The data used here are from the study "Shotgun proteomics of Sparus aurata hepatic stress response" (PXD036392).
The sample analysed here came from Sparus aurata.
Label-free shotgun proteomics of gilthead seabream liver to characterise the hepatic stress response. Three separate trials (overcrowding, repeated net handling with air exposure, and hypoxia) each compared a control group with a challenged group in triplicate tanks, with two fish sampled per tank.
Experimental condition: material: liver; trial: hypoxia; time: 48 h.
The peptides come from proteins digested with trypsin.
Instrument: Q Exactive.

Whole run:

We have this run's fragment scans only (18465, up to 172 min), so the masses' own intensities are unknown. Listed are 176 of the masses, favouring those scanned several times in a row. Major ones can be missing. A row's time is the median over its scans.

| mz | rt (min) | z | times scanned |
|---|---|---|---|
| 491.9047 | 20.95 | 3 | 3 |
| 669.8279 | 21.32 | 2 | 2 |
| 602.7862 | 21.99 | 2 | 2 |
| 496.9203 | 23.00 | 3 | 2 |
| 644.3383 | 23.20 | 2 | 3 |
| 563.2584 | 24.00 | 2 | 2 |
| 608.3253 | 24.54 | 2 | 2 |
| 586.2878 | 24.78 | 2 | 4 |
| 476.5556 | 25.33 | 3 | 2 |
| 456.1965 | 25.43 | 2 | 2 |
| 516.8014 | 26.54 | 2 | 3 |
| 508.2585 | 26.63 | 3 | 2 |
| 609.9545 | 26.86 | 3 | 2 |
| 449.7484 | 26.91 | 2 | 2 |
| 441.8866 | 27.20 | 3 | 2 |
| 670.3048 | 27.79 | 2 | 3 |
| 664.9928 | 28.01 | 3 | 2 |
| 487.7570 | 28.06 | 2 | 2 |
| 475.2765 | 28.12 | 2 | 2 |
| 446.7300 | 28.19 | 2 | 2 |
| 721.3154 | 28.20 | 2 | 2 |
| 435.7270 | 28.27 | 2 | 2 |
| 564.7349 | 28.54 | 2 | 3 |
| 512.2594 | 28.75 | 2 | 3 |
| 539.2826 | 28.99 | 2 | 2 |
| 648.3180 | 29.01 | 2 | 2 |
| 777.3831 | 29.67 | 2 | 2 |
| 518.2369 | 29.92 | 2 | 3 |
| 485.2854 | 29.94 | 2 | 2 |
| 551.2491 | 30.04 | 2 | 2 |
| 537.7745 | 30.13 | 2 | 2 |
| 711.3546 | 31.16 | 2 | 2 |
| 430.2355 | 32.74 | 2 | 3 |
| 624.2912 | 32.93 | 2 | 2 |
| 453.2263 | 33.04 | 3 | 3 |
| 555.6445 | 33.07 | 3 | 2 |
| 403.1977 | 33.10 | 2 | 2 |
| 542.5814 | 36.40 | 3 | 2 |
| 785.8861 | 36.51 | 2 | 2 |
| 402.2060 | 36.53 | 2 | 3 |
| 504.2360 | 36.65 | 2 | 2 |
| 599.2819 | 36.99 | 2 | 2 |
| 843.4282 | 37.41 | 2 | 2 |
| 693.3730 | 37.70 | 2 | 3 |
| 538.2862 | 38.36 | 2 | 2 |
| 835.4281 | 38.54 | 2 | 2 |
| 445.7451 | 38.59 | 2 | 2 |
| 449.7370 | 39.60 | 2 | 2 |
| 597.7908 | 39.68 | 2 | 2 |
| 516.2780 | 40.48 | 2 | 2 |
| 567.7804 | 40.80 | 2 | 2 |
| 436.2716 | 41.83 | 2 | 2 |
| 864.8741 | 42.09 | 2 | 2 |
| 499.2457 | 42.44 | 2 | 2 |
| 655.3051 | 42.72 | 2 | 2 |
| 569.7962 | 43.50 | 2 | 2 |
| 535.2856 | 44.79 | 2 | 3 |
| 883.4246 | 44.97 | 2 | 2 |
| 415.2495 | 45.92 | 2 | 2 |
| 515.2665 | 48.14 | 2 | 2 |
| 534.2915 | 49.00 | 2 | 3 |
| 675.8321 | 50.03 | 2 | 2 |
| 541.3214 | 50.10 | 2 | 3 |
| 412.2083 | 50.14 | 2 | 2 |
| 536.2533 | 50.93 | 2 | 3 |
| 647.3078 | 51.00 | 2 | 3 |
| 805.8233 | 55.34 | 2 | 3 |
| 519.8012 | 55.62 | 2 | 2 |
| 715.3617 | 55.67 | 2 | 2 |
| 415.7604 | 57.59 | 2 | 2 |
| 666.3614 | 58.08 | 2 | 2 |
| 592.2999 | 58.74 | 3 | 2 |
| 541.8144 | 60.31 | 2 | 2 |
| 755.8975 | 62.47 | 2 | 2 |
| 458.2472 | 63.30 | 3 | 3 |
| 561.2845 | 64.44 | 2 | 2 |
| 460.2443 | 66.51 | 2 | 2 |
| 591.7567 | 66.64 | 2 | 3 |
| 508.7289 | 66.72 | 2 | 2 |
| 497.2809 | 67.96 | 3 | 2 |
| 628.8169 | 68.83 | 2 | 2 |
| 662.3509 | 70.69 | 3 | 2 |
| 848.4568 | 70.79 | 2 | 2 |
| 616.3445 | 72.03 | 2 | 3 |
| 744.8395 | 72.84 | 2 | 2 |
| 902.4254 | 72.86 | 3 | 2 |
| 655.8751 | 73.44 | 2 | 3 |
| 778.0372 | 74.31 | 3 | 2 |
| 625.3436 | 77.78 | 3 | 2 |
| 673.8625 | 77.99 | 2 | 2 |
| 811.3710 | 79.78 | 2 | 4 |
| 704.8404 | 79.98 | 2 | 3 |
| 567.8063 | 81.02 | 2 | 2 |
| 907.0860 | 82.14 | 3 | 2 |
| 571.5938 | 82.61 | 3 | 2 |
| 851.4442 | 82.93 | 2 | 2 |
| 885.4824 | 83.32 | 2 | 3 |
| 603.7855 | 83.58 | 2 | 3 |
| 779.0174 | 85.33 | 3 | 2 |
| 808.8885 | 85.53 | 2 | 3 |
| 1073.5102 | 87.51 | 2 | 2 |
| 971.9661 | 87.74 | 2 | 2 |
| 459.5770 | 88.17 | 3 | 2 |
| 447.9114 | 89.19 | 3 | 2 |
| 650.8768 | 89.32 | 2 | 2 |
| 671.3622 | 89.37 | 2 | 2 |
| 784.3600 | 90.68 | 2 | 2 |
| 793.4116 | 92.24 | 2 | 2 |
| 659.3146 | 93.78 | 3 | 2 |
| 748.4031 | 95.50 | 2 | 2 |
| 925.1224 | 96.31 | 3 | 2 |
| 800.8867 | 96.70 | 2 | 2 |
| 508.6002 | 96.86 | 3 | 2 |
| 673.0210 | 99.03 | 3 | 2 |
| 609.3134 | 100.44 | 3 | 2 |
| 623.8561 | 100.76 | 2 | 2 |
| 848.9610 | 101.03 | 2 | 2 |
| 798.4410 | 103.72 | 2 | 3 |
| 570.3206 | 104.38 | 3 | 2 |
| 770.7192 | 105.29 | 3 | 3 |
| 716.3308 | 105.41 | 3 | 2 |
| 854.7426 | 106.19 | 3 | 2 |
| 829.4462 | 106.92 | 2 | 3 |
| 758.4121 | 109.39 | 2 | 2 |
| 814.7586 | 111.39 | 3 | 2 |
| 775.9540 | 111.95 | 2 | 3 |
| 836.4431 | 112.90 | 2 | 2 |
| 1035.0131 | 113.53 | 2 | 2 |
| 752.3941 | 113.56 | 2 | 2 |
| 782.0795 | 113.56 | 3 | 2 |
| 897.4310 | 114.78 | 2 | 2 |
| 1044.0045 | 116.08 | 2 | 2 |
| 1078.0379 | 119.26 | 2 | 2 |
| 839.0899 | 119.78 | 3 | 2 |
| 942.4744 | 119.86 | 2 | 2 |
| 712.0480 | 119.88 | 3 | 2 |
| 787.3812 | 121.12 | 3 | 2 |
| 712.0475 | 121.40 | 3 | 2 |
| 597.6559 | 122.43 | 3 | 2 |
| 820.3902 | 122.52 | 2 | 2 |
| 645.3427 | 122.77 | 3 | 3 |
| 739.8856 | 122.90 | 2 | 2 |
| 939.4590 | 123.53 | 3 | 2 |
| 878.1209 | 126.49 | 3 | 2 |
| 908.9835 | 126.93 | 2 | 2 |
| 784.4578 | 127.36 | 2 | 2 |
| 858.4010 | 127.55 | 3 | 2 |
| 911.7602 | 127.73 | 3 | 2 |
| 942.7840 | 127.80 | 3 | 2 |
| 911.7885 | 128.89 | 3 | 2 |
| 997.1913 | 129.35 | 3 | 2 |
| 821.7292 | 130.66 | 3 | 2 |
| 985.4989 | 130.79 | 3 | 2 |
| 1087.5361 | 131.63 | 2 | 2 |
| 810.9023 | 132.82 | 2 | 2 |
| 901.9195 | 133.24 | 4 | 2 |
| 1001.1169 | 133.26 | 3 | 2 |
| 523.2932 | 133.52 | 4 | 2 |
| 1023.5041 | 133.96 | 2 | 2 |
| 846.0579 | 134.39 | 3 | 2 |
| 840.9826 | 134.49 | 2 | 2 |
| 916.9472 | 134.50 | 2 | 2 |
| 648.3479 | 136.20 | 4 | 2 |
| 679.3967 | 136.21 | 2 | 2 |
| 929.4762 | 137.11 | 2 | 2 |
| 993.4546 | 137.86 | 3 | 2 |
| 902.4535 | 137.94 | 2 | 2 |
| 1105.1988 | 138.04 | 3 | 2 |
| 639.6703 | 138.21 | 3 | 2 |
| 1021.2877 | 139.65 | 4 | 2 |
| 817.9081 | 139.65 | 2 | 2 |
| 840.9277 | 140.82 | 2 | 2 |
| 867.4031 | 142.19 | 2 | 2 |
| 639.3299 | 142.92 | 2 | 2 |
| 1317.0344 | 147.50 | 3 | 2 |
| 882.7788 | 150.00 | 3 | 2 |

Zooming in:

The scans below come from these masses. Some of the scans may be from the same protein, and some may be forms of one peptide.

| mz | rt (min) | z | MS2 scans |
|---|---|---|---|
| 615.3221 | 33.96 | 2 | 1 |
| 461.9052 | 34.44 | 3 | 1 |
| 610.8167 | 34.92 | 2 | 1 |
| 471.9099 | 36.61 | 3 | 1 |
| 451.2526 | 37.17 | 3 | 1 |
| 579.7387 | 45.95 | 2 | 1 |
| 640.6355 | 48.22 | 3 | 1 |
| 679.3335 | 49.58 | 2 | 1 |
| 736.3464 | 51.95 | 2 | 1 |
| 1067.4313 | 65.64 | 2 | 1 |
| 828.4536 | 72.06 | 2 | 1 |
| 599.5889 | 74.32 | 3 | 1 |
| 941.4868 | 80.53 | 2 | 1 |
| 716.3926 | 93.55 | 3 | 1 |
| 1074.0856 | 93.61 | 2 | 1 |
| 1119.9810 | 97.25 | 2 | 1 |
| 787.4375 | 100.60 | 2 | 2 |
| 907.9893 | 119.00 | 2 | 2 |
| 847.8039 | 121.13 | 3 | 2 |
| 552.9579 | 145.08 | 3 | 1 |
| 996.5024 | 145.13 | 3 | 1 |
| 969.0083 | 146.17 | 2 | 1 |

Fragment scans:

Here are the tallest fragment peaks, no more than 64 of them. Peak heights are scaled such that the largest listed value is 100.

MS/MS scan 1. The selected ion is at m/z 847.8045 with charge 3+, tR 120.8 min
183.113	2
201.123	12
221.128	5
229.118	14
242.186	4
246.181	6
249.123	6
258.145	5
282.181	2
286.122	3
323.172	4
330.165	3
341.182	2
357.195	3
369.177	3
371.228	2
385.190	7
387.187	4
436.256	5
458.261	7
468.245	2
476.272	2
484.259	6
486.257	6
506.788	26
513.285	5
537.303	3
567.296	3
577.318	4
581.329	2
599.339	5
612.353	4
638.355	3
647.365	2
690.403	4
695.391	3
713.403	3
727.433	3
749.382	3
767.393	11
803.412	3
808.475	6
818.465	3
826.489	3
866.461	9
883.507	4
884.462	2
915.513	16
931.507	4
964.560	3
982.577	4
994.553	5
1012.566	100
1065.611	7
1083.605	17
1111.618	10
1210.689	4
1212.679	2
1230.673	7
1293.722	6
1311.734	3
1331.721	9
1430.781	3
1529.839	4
Fragment annotation: 246.181 (y2) | 476.272 (y4) | 577.318 (y5) | 690.403 (y6) | 818.465 (y7) | 915.513 (y8) | 458.261 (y8(2+)) | 1083.605 (y10) | 1230.673 (y11) | 1331.721 (y12) | 1430.781 (y13) | 229.118 (b2) | 330.165 (b3) | 387.187 (b4) | 486.257 (b5) | 599.339 (b6) | 727.433 (b7) | 1111.618 (b11) | 1210.689 (b12) | 1311.734 (b13) | 1529.839 (b15) | 369.177 (b4-18) | 468.245 (b5-18) | 581.329 (b6-18) | 1293.722 (b13-18) | 647.365 (b13-18(2+)) | 201.123 (a2) | 221.128 (int TF-28) | 242.186 (int LK) | 249.123 (int TF) | 258.145 (int TGV) | 286.122 (int PGM) | 323.172 (int PPQ) | 371.228 (int TGVL) | 385.190 (int PGMV) | 436.256 (int PPQL) | 484.259 (int PGMVV) | 537.303 (int PPQLT) | 638.355 (int PPQLTT)
Putative peptide: VETGVLKPGMVVTFAPPQLTTEVK
Conf.: confident, 99%
Source protein: Elongation factor 1-alpha (LOC115578802, A0A671YVJ2)

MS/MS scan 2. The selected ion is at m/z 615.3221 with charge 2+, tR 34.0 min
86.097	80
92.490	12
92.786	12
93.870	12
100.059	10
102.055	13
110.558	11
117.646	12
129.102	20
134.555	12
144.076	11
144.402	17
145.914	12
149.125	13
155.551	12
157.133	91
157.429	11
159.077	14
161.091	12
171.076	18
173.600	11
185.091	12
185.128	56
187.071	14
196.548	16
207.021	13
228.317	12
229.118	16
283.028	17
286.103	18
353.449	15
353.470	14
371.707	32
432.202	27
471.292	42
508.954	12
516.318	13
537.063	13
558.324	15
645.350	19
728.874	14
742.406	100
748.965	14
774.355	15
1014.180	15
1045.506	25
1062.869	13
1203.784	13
Fragment annotation: 471.292 (y4) | 558.324 (y5) | 645.350 (y6) | 742.406 (y7) | 371.707 (y7(2+)) | 1045.506 (y10) | 185.128 (b2) | 129.102 (y1-18) | 157.133 (a2) | 185.091 (int PS) | 86.097 (imm. L/I)
Putative peptide: ALSTDPSSPNLK
Conf.: probable, 90%
Source protein: Talin 1 (TLN1, A0A671YDV1)

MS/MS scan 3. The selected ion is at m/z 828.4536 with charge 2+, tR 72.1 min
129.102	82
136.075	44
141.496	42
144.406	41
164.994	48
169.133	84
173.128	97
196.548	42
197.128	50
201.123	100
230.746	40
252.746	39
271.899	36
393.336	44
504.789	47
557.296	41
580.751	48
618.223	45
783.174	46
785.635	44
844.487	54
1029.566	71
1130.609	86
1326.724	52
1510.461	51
Fragment annotation: 844.487 (y8) | 1029.566 (y10) | 1130.609 (y11) | 1326.724 (y13) | 201.123 (b2) | 129.102 (y1-18) | 557.296 (y11-17(2+)) | 173.128 (a2)
Putative peptide: SLEPVTGQLNNTIAAK
Conf.: probable, 90%
Source protein: Enhancer of mRNA-decapping protein 4 (EDC4, A0A671V9L7)

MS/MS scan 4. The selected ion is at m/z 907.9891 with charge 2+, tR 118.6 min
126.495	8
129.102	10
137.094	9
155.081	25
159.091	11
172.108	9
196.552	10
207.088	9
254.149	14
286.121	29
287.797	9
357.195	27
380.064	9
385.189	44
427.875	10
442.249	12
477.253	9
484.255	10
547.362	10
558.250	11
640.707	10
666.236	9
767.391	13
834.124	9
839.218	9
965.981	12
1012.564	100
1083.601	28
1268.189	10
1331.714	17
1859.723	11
Compared with scan 1, this peptide measures about 726.43 Da lighter. Recurring here: scan 1's y10 and y12. Shifted by that mass: that scan's b11 to 385.189 (b4 here), b12 to 484.255 (b5 here).
Fragment annotation: 1012.564 (y9) | 1083.601 (y10) | 1331.714 (y12) | 155.081 (b2) | 286.121 (b3) | 385.189 (b4) | 484.255 (b5) | 129.102 (y1-18) | 357.195 (a4)
Putative peptide: PGMVVTFAPPQLTTEVK
Conf.: probable, 90%
Source protein: Elongation factor 1-alpha (LOC115578802, A0A671YVJ2)

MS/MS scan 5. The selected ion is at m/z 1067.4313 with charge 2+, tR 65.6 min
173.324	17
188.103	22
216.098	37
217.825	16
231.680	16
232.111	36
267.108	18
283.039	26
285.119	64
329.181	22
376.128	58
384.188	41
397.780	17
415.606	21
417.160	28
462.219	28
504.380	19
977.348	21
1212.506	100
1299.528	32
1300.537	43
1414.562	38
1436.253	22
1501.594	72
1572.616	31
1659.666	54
Fragment annotation: 462.219 (y4) | 1212.506 (y10) | 1299.528 (y11) | 1414.562 (y12) | 1501.594 (y13) | 1572.616 (y14) | 1659.666 (y15) | 216.098 (b2) | 376.128 (b3) | 329.181 (y3-18) | 188.103 (a2) | 1300.537 (y11 M+1)
Putative peptide: NTC(+57.02)VSASDSPFC(+57.02)C(+57.02)SVDEAK
Conf.: confident, 99%
Source protein: inorganic diphosphatase (PPA1, A0A671XX14)

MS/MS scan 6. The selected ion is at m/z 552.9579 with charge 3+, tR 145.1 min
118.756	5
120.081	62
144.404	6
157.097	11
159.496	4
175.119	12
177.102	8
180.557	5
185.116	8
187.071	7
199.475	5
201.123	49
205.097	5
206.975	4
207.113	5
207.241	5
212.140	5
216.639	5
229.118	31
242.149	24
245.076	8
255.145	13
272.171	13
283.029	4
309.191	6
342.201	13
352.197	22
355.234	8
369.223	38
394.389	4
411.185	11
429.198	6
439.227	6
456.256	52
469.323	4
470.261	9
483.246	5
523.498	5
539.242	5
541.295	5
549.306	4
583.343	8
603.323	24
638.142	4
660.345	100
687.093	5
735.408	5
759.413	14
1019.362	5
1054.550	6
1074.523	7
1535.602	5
Fragment annotation: 175.119 (y1) | 272.171 (y2) | 369.223 (y3) | 185.116 (y3(2+)) | 456.256 (y4) | 603.323 (y5) | 660.345 (y6) | 759.413 (y7) | 1074.523 (y10) | 229.118 (b2) | 342.201 (b3) | 470.261 (b4) | 583.343 (b5) | 255.145 (y2-17) | 352.197 (y3-17) | 439.227 (y4-17) | 201.123 (a2) | 157.097 (int VG) | 177.102 (int GF-28) | 187.071 (int AD) | 205.097 (int GF) | 242.149 (int LQ) | 245.076 (int DE) | 355.234 (int LLQ) | 429.198 (int LADE) | 120.081 (imm. F)
Putative peptide: DLLQLADEVGFSPPR
Conf.: confident, 99%
Source protein: Arsenite methyltransferase (AS3MT, A0A671TYC6)

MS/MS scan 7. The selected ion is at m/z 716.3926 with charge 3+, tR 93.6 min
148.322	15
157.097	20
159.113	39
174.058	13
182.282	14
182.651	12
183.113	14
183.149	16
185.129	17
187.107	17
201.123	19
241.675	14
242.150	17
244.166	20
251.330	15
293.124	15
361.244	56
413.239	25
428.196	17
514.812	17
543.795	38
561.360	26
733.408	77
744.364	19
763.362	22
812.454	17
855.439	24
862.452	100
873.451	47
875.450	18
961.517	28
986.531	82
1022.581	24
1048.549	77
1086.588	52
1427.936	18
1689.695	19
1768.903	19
Fragment annotation: 361.244 (y3) | 561.360 (y5) | 733.408 (y7) | 862.452 (y8) | 961.517 (y9) | 1048.549 (y10) | 157.097 (b2) | 873.451 (b9) | 986.531 (b10) | 428.196 (b5-18) | 855.439 (b9-18) | 1768.903 (b18-18) | 159.113 (int SV-28) | 183.113 (int IS-18) | 187.107 (int SV) | 201.123 (int IS) | 413.239 (int PTTL)
Putative peptide: VGGMTKPTTLISVEGDTVTLK
Conf.: probable, 90%
Source protein: Cellular retinoic acid-binding protein 1 (H-FABP, M9P0N9)

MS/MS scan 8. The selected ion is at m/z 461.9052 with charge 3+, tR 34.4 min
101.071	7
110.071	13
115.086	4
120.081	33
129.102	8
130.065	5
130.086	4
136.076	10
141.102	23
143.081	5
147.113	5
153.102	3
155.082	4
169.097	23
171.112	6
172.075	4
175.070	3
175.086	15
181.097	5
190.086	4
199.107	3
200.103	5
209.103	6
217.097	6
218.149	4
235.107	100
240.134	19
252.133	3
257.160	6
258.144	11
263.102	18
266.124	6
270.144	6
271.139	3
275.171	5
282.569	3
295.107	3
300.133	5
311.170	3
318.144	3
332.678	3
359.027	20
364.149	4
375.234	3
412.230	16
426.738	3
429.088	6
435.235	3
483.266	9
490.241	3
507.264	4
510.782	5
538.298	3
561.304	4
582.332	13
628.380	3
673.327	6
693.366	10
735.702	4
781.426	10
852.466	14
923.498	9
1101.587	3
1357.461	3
Fragment annotation: 147.113 (y1) | 275.171 (y2) | 412.230 (y3) | 483.266 (y4) | 582.332 (y5) | 781.426 (y7) | 852.466 (y8) | 426.738 (y8(2+)) | 923.498 (y9) | 510.782 (y10(2+)) | 561.304 (y11(2+)) | 263.102 (b2) | 364.149 (b3) | 129.102 (y1-18) | 130.086 (y1-17) | 257.160 (y2-18) | 258.144 (y2-17) | 693.366 (y6-17) | 235.107 (a2) | 115.086 (int AA-28) | 141.102 (int PA-28) | 143.081 (int AA) | 169.097 (int PA) | 171.112 (int VA) | 181.097 (int TP-18) | 199.107 (int TP) | 200.103 (int AQ) | 209.103 (int AH) | 240.134 (int PAA) | 252.133 (int TPA-18) | 266.124 (int HQ) | 270.144 (int TPA) | 271.139 (int AAQ) | 311.170 (int PAAA) | 538.298 (int PAAAQV) | 101.071 (imm. Q) | 110.071 (imm. H) | 120.081 (imm. F)
Putative peptide: DFTPAAAQVAHQK
Conf.: confident, 99%
Source protein: Death-associated protein (DAP, A0A671VVP4)

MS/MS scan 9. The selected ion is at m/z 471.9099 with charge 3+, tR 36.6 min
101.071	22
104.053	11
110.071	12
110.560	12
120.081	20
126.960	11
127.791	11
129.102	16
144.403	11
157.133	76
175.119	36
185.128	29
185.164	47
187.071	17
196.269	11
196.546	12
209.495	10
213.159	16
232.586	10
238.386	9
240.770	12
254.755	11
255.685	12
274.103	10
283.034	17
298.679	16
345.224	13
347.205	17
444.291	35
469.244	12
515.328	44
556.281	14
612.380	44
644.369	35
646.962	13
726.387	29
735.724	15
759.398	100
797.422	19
Fragment annotation: 556.281 (y5) | 726.387 (y7) | 797.422 (y8) | 213.159 (b2) | 129.102 (y1-18) | 185.164 (a2) | 104.053 (imm. M) | 110.071 (imm. H)
Putative peptide: VLGESMAGISHNAK
Conf.: probable, 90%
Source protein: Talin 1 (TLN1, A0A671YDV1)
Another precursor seems to contribute: ALDEAVVAR/2 at m/z 472.27, with 175.119 (y1) | 185.128 (b2) | 345.224 (y3) | 444.291 (y4) | 515.328 (y5) | 644.369 (y6) | 759.398 (y7)

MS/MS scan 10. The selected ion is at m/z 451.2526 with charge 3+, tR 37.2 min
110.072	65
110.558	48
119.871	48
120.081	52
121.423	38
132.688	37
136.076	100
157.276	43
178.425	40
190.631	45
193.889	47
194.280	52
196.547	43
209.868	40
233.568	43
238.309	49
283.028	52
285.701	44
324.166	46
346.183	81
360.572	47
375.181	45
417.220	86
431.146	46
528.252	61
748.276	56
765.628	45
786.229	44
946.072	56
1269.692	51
Fragment annotation: 346.183 (y3) | 417.220 (y4) | 324.166 (b3) | 528.252 (y5-17) | 110.072 (imm. H)
Putative peptide: VSHVLASLQAGNR
Conf.: probable, 90%
Source protein: Talin 1 (TLN1, A0A671YDV1)

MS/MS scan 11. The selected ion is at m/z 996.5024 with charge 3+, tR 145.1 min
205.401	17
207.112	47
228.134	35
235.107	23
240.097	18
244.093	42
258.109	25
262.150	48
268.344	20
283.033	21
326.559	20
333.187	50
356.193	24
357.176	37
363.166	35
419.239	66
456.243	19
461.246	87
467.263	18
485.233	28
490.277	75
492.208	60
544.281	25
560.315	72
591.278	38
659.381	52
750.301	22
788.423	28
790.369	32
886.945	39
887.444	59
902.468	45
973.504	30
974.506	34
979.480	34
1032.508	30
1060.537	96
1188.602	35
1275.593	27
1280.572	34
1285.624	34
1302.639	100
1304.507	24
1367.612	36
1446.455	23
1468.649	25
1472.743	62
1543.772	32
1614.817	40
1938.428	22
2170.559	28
Fragment annotation: 262.150 (y2) | 333.187 (y3) | 461.246 (y4) | 560.315 (y5) | 659.381 (y6) | 788.423 (y7) | 902.468 (y8) | 973.504 (y9) | 1060.537 (y10) | 1188.602 (y11) | 1302.639 (y12) | 1472.743 (y14) | 1543.772 (y15) | 1614.817 (y16) | 235.107 (b2) | 363.166 (b3) | 492.208 (b4) | 591.278 (b5) | 790.369 (b7) | 207.112 (a2) | 228.134 (int VQ) | 240.097 (int QE-18) | 244.093 (int NE) | 258.109 (int QE) | 356.193 (int QLN) | 357.176 (int QEV) | 456.243 (int LNEV) | 485.233 (int QEVQ) | 974.506 (y9 M+1)
Putative peptide: SFQEVQAQLNEVAAGLNQSANEVVQASR
Conf.: confident, 99%
Source protein: Talin 1 (TLN1, A0A671YDV1)

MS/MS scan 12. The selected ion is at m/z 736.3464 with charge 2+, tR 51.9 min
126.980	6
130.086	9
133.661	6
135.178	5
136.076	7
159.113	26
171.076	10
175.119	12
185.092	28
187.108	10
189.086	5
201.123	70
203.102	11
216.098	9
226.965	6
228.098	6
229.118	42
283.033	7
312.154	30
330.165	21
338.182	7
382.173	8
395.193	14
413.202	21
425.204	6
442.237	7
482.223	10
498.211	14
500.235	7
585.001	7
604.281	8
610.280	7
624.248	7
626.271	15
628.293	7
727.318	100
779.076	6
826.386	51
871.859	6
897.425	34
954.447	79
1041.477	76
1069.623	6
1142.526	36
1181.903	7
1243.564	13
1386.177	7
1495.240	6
Fragment annotation: 175.119 (y1) | 338.182 (y2) | 498.211 (y3) | 626.271 (y4) | 727.318 (y5) | 826.386 (y6) | 897.425 (y7) | 954.447 (y8) | 1041.477 (y9) | 1142.526 (y10) | 1243.564 (y11) | 229.118 (b2) | 330.165 (b3) | 312.154 (b3-18) | 413.202 (b4-18) | 500.235 (b5-18) | 628.293 (b7-18) | 201.123 (a2) | 171.076 (int TS-18) | 185.092 (int TT-18) | 189.086 (int TS) | 203.102 (int TT) | 216.098 (int SGA) | 136.076 (imm. Y)
Putative peptide: DLTTSGAVTQC(+57.02)YR
Conf.: confident, 99%
Source protein: 60S ribosomal protein L18a (RPL18A, A0A671WMB1)

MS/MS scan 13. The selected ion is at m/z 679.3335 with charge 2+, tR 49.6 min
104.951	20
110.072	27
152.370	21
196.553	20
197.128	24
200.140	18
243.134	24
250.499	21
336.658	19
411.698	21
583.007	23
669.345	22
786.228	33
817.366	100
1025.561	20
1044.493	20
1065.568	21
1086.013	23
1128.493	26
Fragment annotation: 817.366 (y7) | 1044.493 (y9) | 243.134 (b2)
Putative peptide: ELANLPETEGER
Conf.: probable, 90%
Source protein: Vitellogenin domain-containing protein (apobb.1, A0A671W882)

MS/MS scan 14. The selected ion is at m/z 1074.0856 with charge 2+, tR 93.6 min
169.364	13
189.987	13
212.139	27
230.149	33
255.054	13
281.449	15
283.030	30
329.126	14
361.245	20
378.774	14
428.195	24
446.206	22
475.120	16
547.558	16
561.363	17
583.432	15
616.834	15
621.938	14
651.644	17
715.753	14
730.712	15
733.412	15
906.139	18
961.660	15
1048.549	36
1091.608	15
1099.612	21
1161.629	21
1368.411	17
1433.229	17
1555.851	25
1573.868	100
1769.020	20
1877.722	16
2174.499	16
The same neutral mass as scan 7, in a different charge state and at about the same time. Recurring here: that scan's y3, y5, y7 and y10.
Fragment annotation: 361.245 (y3) | 561.363 (y5) | 733.412 (y7) | 1048.549 (y10) | 1161.629 (y11) | 1573.868 (y15) | 446.206 (b5) | 1099.612 (b11) | 1555.851 (y15-18) | 428.195 (b5-18) | 212.139 (int TK-18) | 230.149 (int TK)
Putative peptide: VGGMTKPTTLISVEGDTVTLK
Conf.: probable, 90%
Source protein: Cellular retinoic acid-binding protein 1 (H-FABP, M9P0N9)

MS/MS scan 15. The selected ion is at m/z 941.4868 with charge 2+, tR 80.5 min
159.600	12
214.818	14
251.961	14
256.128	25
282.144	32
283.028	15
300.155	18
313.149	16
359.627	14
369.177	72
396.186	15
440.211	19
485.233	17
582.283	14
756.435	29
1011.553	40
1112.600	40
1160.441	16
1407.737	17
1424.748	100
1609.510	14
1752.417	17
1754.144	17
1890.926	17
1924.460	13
Fragment annotation: 756.435 (y7) | 1011.553 (y10) | 1112.600 (y11) | 1424.748 (y14) | 300.155 (b3) | 282.144 (b3-18) | 369.177 (b4-18) | 440.211 (b5-18) | 256.128 (int SAP) | 313.149 (int PSQ) | 485.233 (int PSQTA) | 582.283 (int PSQTAP)
Putative peptide: (+42.01)-ASVSAPSQTAPSPTAALQR
Conf.: probable, 90%
Source protein: Staphylococcal nuclease domain-containing protein (SND1, A0A671Z3A8)

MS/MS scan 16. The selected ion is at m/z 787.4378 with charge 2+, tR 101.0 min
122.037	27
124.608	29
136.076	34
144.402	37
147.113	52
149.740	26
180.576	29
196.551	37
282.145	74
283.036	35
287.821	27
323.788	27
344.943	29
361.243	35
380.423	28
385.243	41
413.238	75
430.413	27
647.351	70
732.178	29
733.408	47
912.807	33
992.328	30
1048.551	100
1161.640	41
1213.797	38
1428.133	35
Fragment annotation: no assignments
Putative peptide: no peptide assigned

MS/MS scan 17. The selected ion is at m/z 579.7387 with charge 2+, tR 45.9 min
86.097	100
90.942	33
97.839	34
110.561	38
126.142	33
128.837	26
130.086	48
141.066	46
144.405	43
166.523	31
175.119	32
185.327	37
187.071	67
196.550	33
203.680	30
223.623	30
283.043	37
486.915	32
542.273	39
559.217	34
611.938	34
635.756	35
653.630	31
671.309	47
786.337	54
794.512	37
Fragment annotation: 175.119 (y1) | 542.273 (y4) | 671.309 (y5) | 786.337 (y6) | 187.071 (b2)
Putative peptide: ADDADEFGYR
Conf.: confident, 99%
Source protein: Staphylococcal nuclease domain-containing protein (SND1, A0A671Z3A8)

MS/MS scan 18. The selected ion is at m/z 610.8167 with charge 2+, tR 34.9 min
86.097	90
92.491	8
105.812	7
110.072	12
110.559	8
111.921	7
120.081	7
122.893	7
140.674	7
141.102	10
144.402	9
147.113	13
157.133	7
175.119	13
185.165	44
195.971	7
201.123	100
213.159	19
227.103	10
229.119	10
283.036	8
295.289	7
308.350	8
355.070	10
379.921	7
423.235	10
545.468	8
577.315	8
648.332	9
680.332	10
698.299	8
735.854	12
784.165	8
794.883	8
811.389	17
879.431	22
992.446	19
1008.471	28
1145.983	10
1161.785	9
Fragment annotation: 175.119 (y1) | 423.235 (y3) | 680.332 (y5) | 879.431 (y7) | 1008.471 (y8) | 213.159 (b2) | 185.165 (a2) | 86.097 (imm. L/I) | 120.081 (imm. F)
Putative peptide: IVEAQQETFR
Conf.: confident, 99%
Source protein: Small RNA binding exonuclease protection factor La (SSB, A0A671YSQ5)

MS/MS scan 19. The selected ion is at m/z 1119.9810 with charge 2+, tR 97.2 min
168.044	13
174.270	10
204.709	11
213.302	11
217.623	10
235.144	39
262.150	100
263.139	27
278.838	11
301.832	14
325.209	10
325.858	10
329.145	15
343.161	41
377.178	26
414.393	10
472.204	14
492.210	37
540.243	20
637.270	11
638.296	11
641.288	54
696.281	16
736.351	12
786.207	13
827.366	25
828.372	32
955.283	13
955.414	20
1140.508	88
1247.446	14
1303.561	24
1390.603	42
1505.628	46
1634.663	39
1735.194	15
Fragment annotation: 262.150 (y2) | 540.243 (y4) | 641.288 (y5) | 827.366 (y6) | 955.414 (y7) | 1140.508 (y9) | 1303.561 (y10) | 1390.603 (y11) | 1505.628 (y12) | 1634.663 (y13) | 263.139 (b2) | 377.178 (b3) | 492.210 (b4) | 235.144 (a2) | 329.145 (int VND) | 343.161 (int NDL) | 472.204 (int NDLE)
Putative peptide: YVNDLEDSYGQQWTYDSR
Conf.: confident, 99%
Source protein: Sodium/potassium-transporting ATPase subunit alpha (ATP1A1, A0A671YXN3)

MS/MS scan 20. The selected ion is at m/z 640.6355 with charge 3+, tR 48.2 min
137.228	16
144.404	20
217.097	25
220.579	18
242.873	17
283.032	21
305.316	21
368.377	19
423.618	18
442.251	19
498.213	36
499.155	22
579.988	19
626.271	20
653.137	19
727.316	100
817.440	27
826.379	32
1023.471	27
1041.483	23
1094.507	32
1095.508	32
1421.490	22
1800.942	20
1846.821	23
Relative to scan 12, the neutral mass is about 448.21 Da heavier. Shared peaks include scan 12's y3, y4, y5, y6 and y9.
Fragment annotation: 498.213 (y3) | 626.271 (y4) | 727.316 (y5) | 826.379 (y6) | 1041.483 (y9) | 1023.471 (b9) | 1094.507 (b10) | 1095.508 (b10 M+1)
Putative peptide: EYRDLTTSGAVTQC(+57.02)YR
Conf.: probable, 90%
Source protein: 60S ribosomal protein L18a (RPL18A, A0A671WMB1)

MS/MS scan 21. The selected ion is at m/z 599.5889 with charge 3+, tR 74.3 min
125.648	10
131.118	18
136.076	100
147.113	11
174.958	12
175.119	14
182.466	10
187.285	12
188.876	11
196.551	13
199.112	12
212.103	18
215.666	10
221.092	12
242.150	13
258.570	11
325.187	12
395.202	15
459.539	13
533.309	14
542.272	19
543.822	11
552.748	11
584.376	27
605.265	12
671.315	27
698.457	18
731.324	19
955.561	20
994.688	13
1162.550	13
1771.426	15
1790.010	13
Compared with scan 17, this peptide measures about 638.28 Da heavier. Recurring here: scan 17's y1, y4 and y5.
Fragment annotation: 175.119 (y1) | 395.202 (y3) | 542.272 (y4) | 671.315 (y5) | 731.324 (y12(2+)) | 221.092 (b2) | 136.076 (imm. Y)
Putative peptide: YGDFRADDADEFGYR
Conf.: probable, 90%
Source protein: Staphylococcal nuclease domain-containing protein (SND1, A0A671Z3A8)

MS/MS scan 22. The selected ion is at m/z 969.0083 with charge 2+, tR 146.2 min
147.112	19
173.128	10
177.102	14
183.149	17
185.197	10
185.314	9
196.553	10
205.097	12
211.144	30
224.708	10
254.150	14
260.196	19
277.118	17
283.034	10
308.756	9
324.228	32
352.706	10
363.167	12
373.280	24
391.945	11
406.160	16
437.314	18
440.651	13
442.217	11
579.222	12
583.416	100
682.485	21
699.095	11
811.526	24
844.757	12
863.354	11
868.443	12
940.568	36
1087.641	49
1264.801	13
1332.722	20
Fragment annotation: 147.112 (y1) | 260.196 (y2) | 373.280 (y3) | 583.416 (y5) | 682.485 (y6) | 811.526 (y7) | 940.568 (y8) | 1087.641 (y9) | 1332.722 (y11) | 254.150 (b3-18) | 177.102 (int GF-28) | 183.149 (int PI-28) | 205.097 (int GF) | 211.144 (int PI) | 277.118 (int FE) | 324.228 (int PII) | 406.160 (int FEE) | 437.314 (int PIII)
Putative peptide: ASIGFENMFEEVPIIIK
Conf.: confident, 99%
Source protein: Eukaryotic translation initiation factor 3 subunit H (EIF3H, A0A671X900)

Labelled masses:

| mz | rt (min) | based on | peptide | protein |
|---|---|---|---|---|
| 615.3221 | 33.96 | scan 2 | ALSTDPSSPNLK | TLN1 |
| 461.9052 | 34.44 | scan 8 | DFTPAAAQVAHQK | DAP |
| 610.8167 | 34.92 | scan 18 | IVEAQQETFR | SSB |
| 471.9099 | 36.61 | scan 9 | VLGESMAGISHNAK | TLN1 |
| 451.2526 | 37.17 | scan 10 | VSHVLASLQAGNR | TLN1 |
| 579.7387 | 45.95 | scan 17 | ADDADEFGYR | SND1 |
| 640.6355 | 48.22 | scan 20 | EYRDLTTSGAVTQC(+57.02)YR | RPL18A |
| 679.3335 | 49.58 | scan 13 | ELANLPETEGER | apobb.1 |
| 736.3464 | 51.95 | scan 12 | DLTTSGAVTQC(+57.02)YR | RPL18A |
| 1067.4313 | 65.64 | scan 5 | NTC(+57.02)VSASDSPFC(+57.02)C(+57.02)SVDEAK | PPA1 |
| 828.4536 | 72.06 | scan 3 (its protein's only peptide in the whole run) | SLEPVTGQLNNTIAAK | EDC4 (rests on one peptide) |
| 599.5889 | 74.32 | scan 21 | YGDFRADDADEFGYR | SND1 |
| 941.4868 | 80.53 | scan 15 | (+42.01)-ASVSAPSQTAPSPTAALQR | SND1 |
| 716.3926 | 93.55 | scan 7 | VGGMTKPTTLISVEGDTVTLK | H-FABP |
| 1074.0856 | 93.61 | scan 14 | VGGMTKPTTLISVEGDTVTLK | H-FABP |
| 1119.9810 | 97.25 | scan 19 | YVNDLEDSYGQQWTYDSR | ATP1A1 |
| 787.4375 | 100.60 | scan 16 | no label | - |
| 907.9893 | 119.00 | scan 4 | PGMVVTFAPPQLTTEVK | Elongation factor 1-alpha (A0A671YVJ2) |
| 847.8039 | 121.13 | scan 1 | VETGVLKPGMVVTFAPPQLTTEVK | Elongation factor 1-alpha (A0A671YVJ2) |
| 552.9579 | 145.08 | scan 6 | DLLQLADEVGFSPPR | AS3MT |
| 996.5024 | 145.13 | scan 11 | SFQEVQAQLNEVAAGLNQSANEVVQASR | TLN1 |
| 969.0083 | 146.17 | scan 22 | ASIGFENMFEEVPIIIK | EIF3H |

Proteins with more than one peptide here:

- Scans 1 and 4: 2 peptides of Elongation factor 1-alpha (LOC115578802, A0A671YVJ2). These scans cover residues 267-290 of its 462 residues.
- Scans 2, 9, 10 and 11: 4 peptides of Talin 1 (TLN1, A0A671YDV1). These scans cover residues 1236-1263, 1323-1334, 1404-1417 and 1962-1974 of its 2544 residues.
- Scans 12 and 20: 2 peptides of 60S ribosomal protein L18a (RPL18A, A0A671WMB1). These scans cover residues 96-111 of its 176 residues.
- Scans 15, 17 and 21: 3 peptides of Staphylococcal nuclease domain-containing protein (SND1, A0A671Z3A8). These scans cover residues 2-20 and 896-910 of its 911 residues.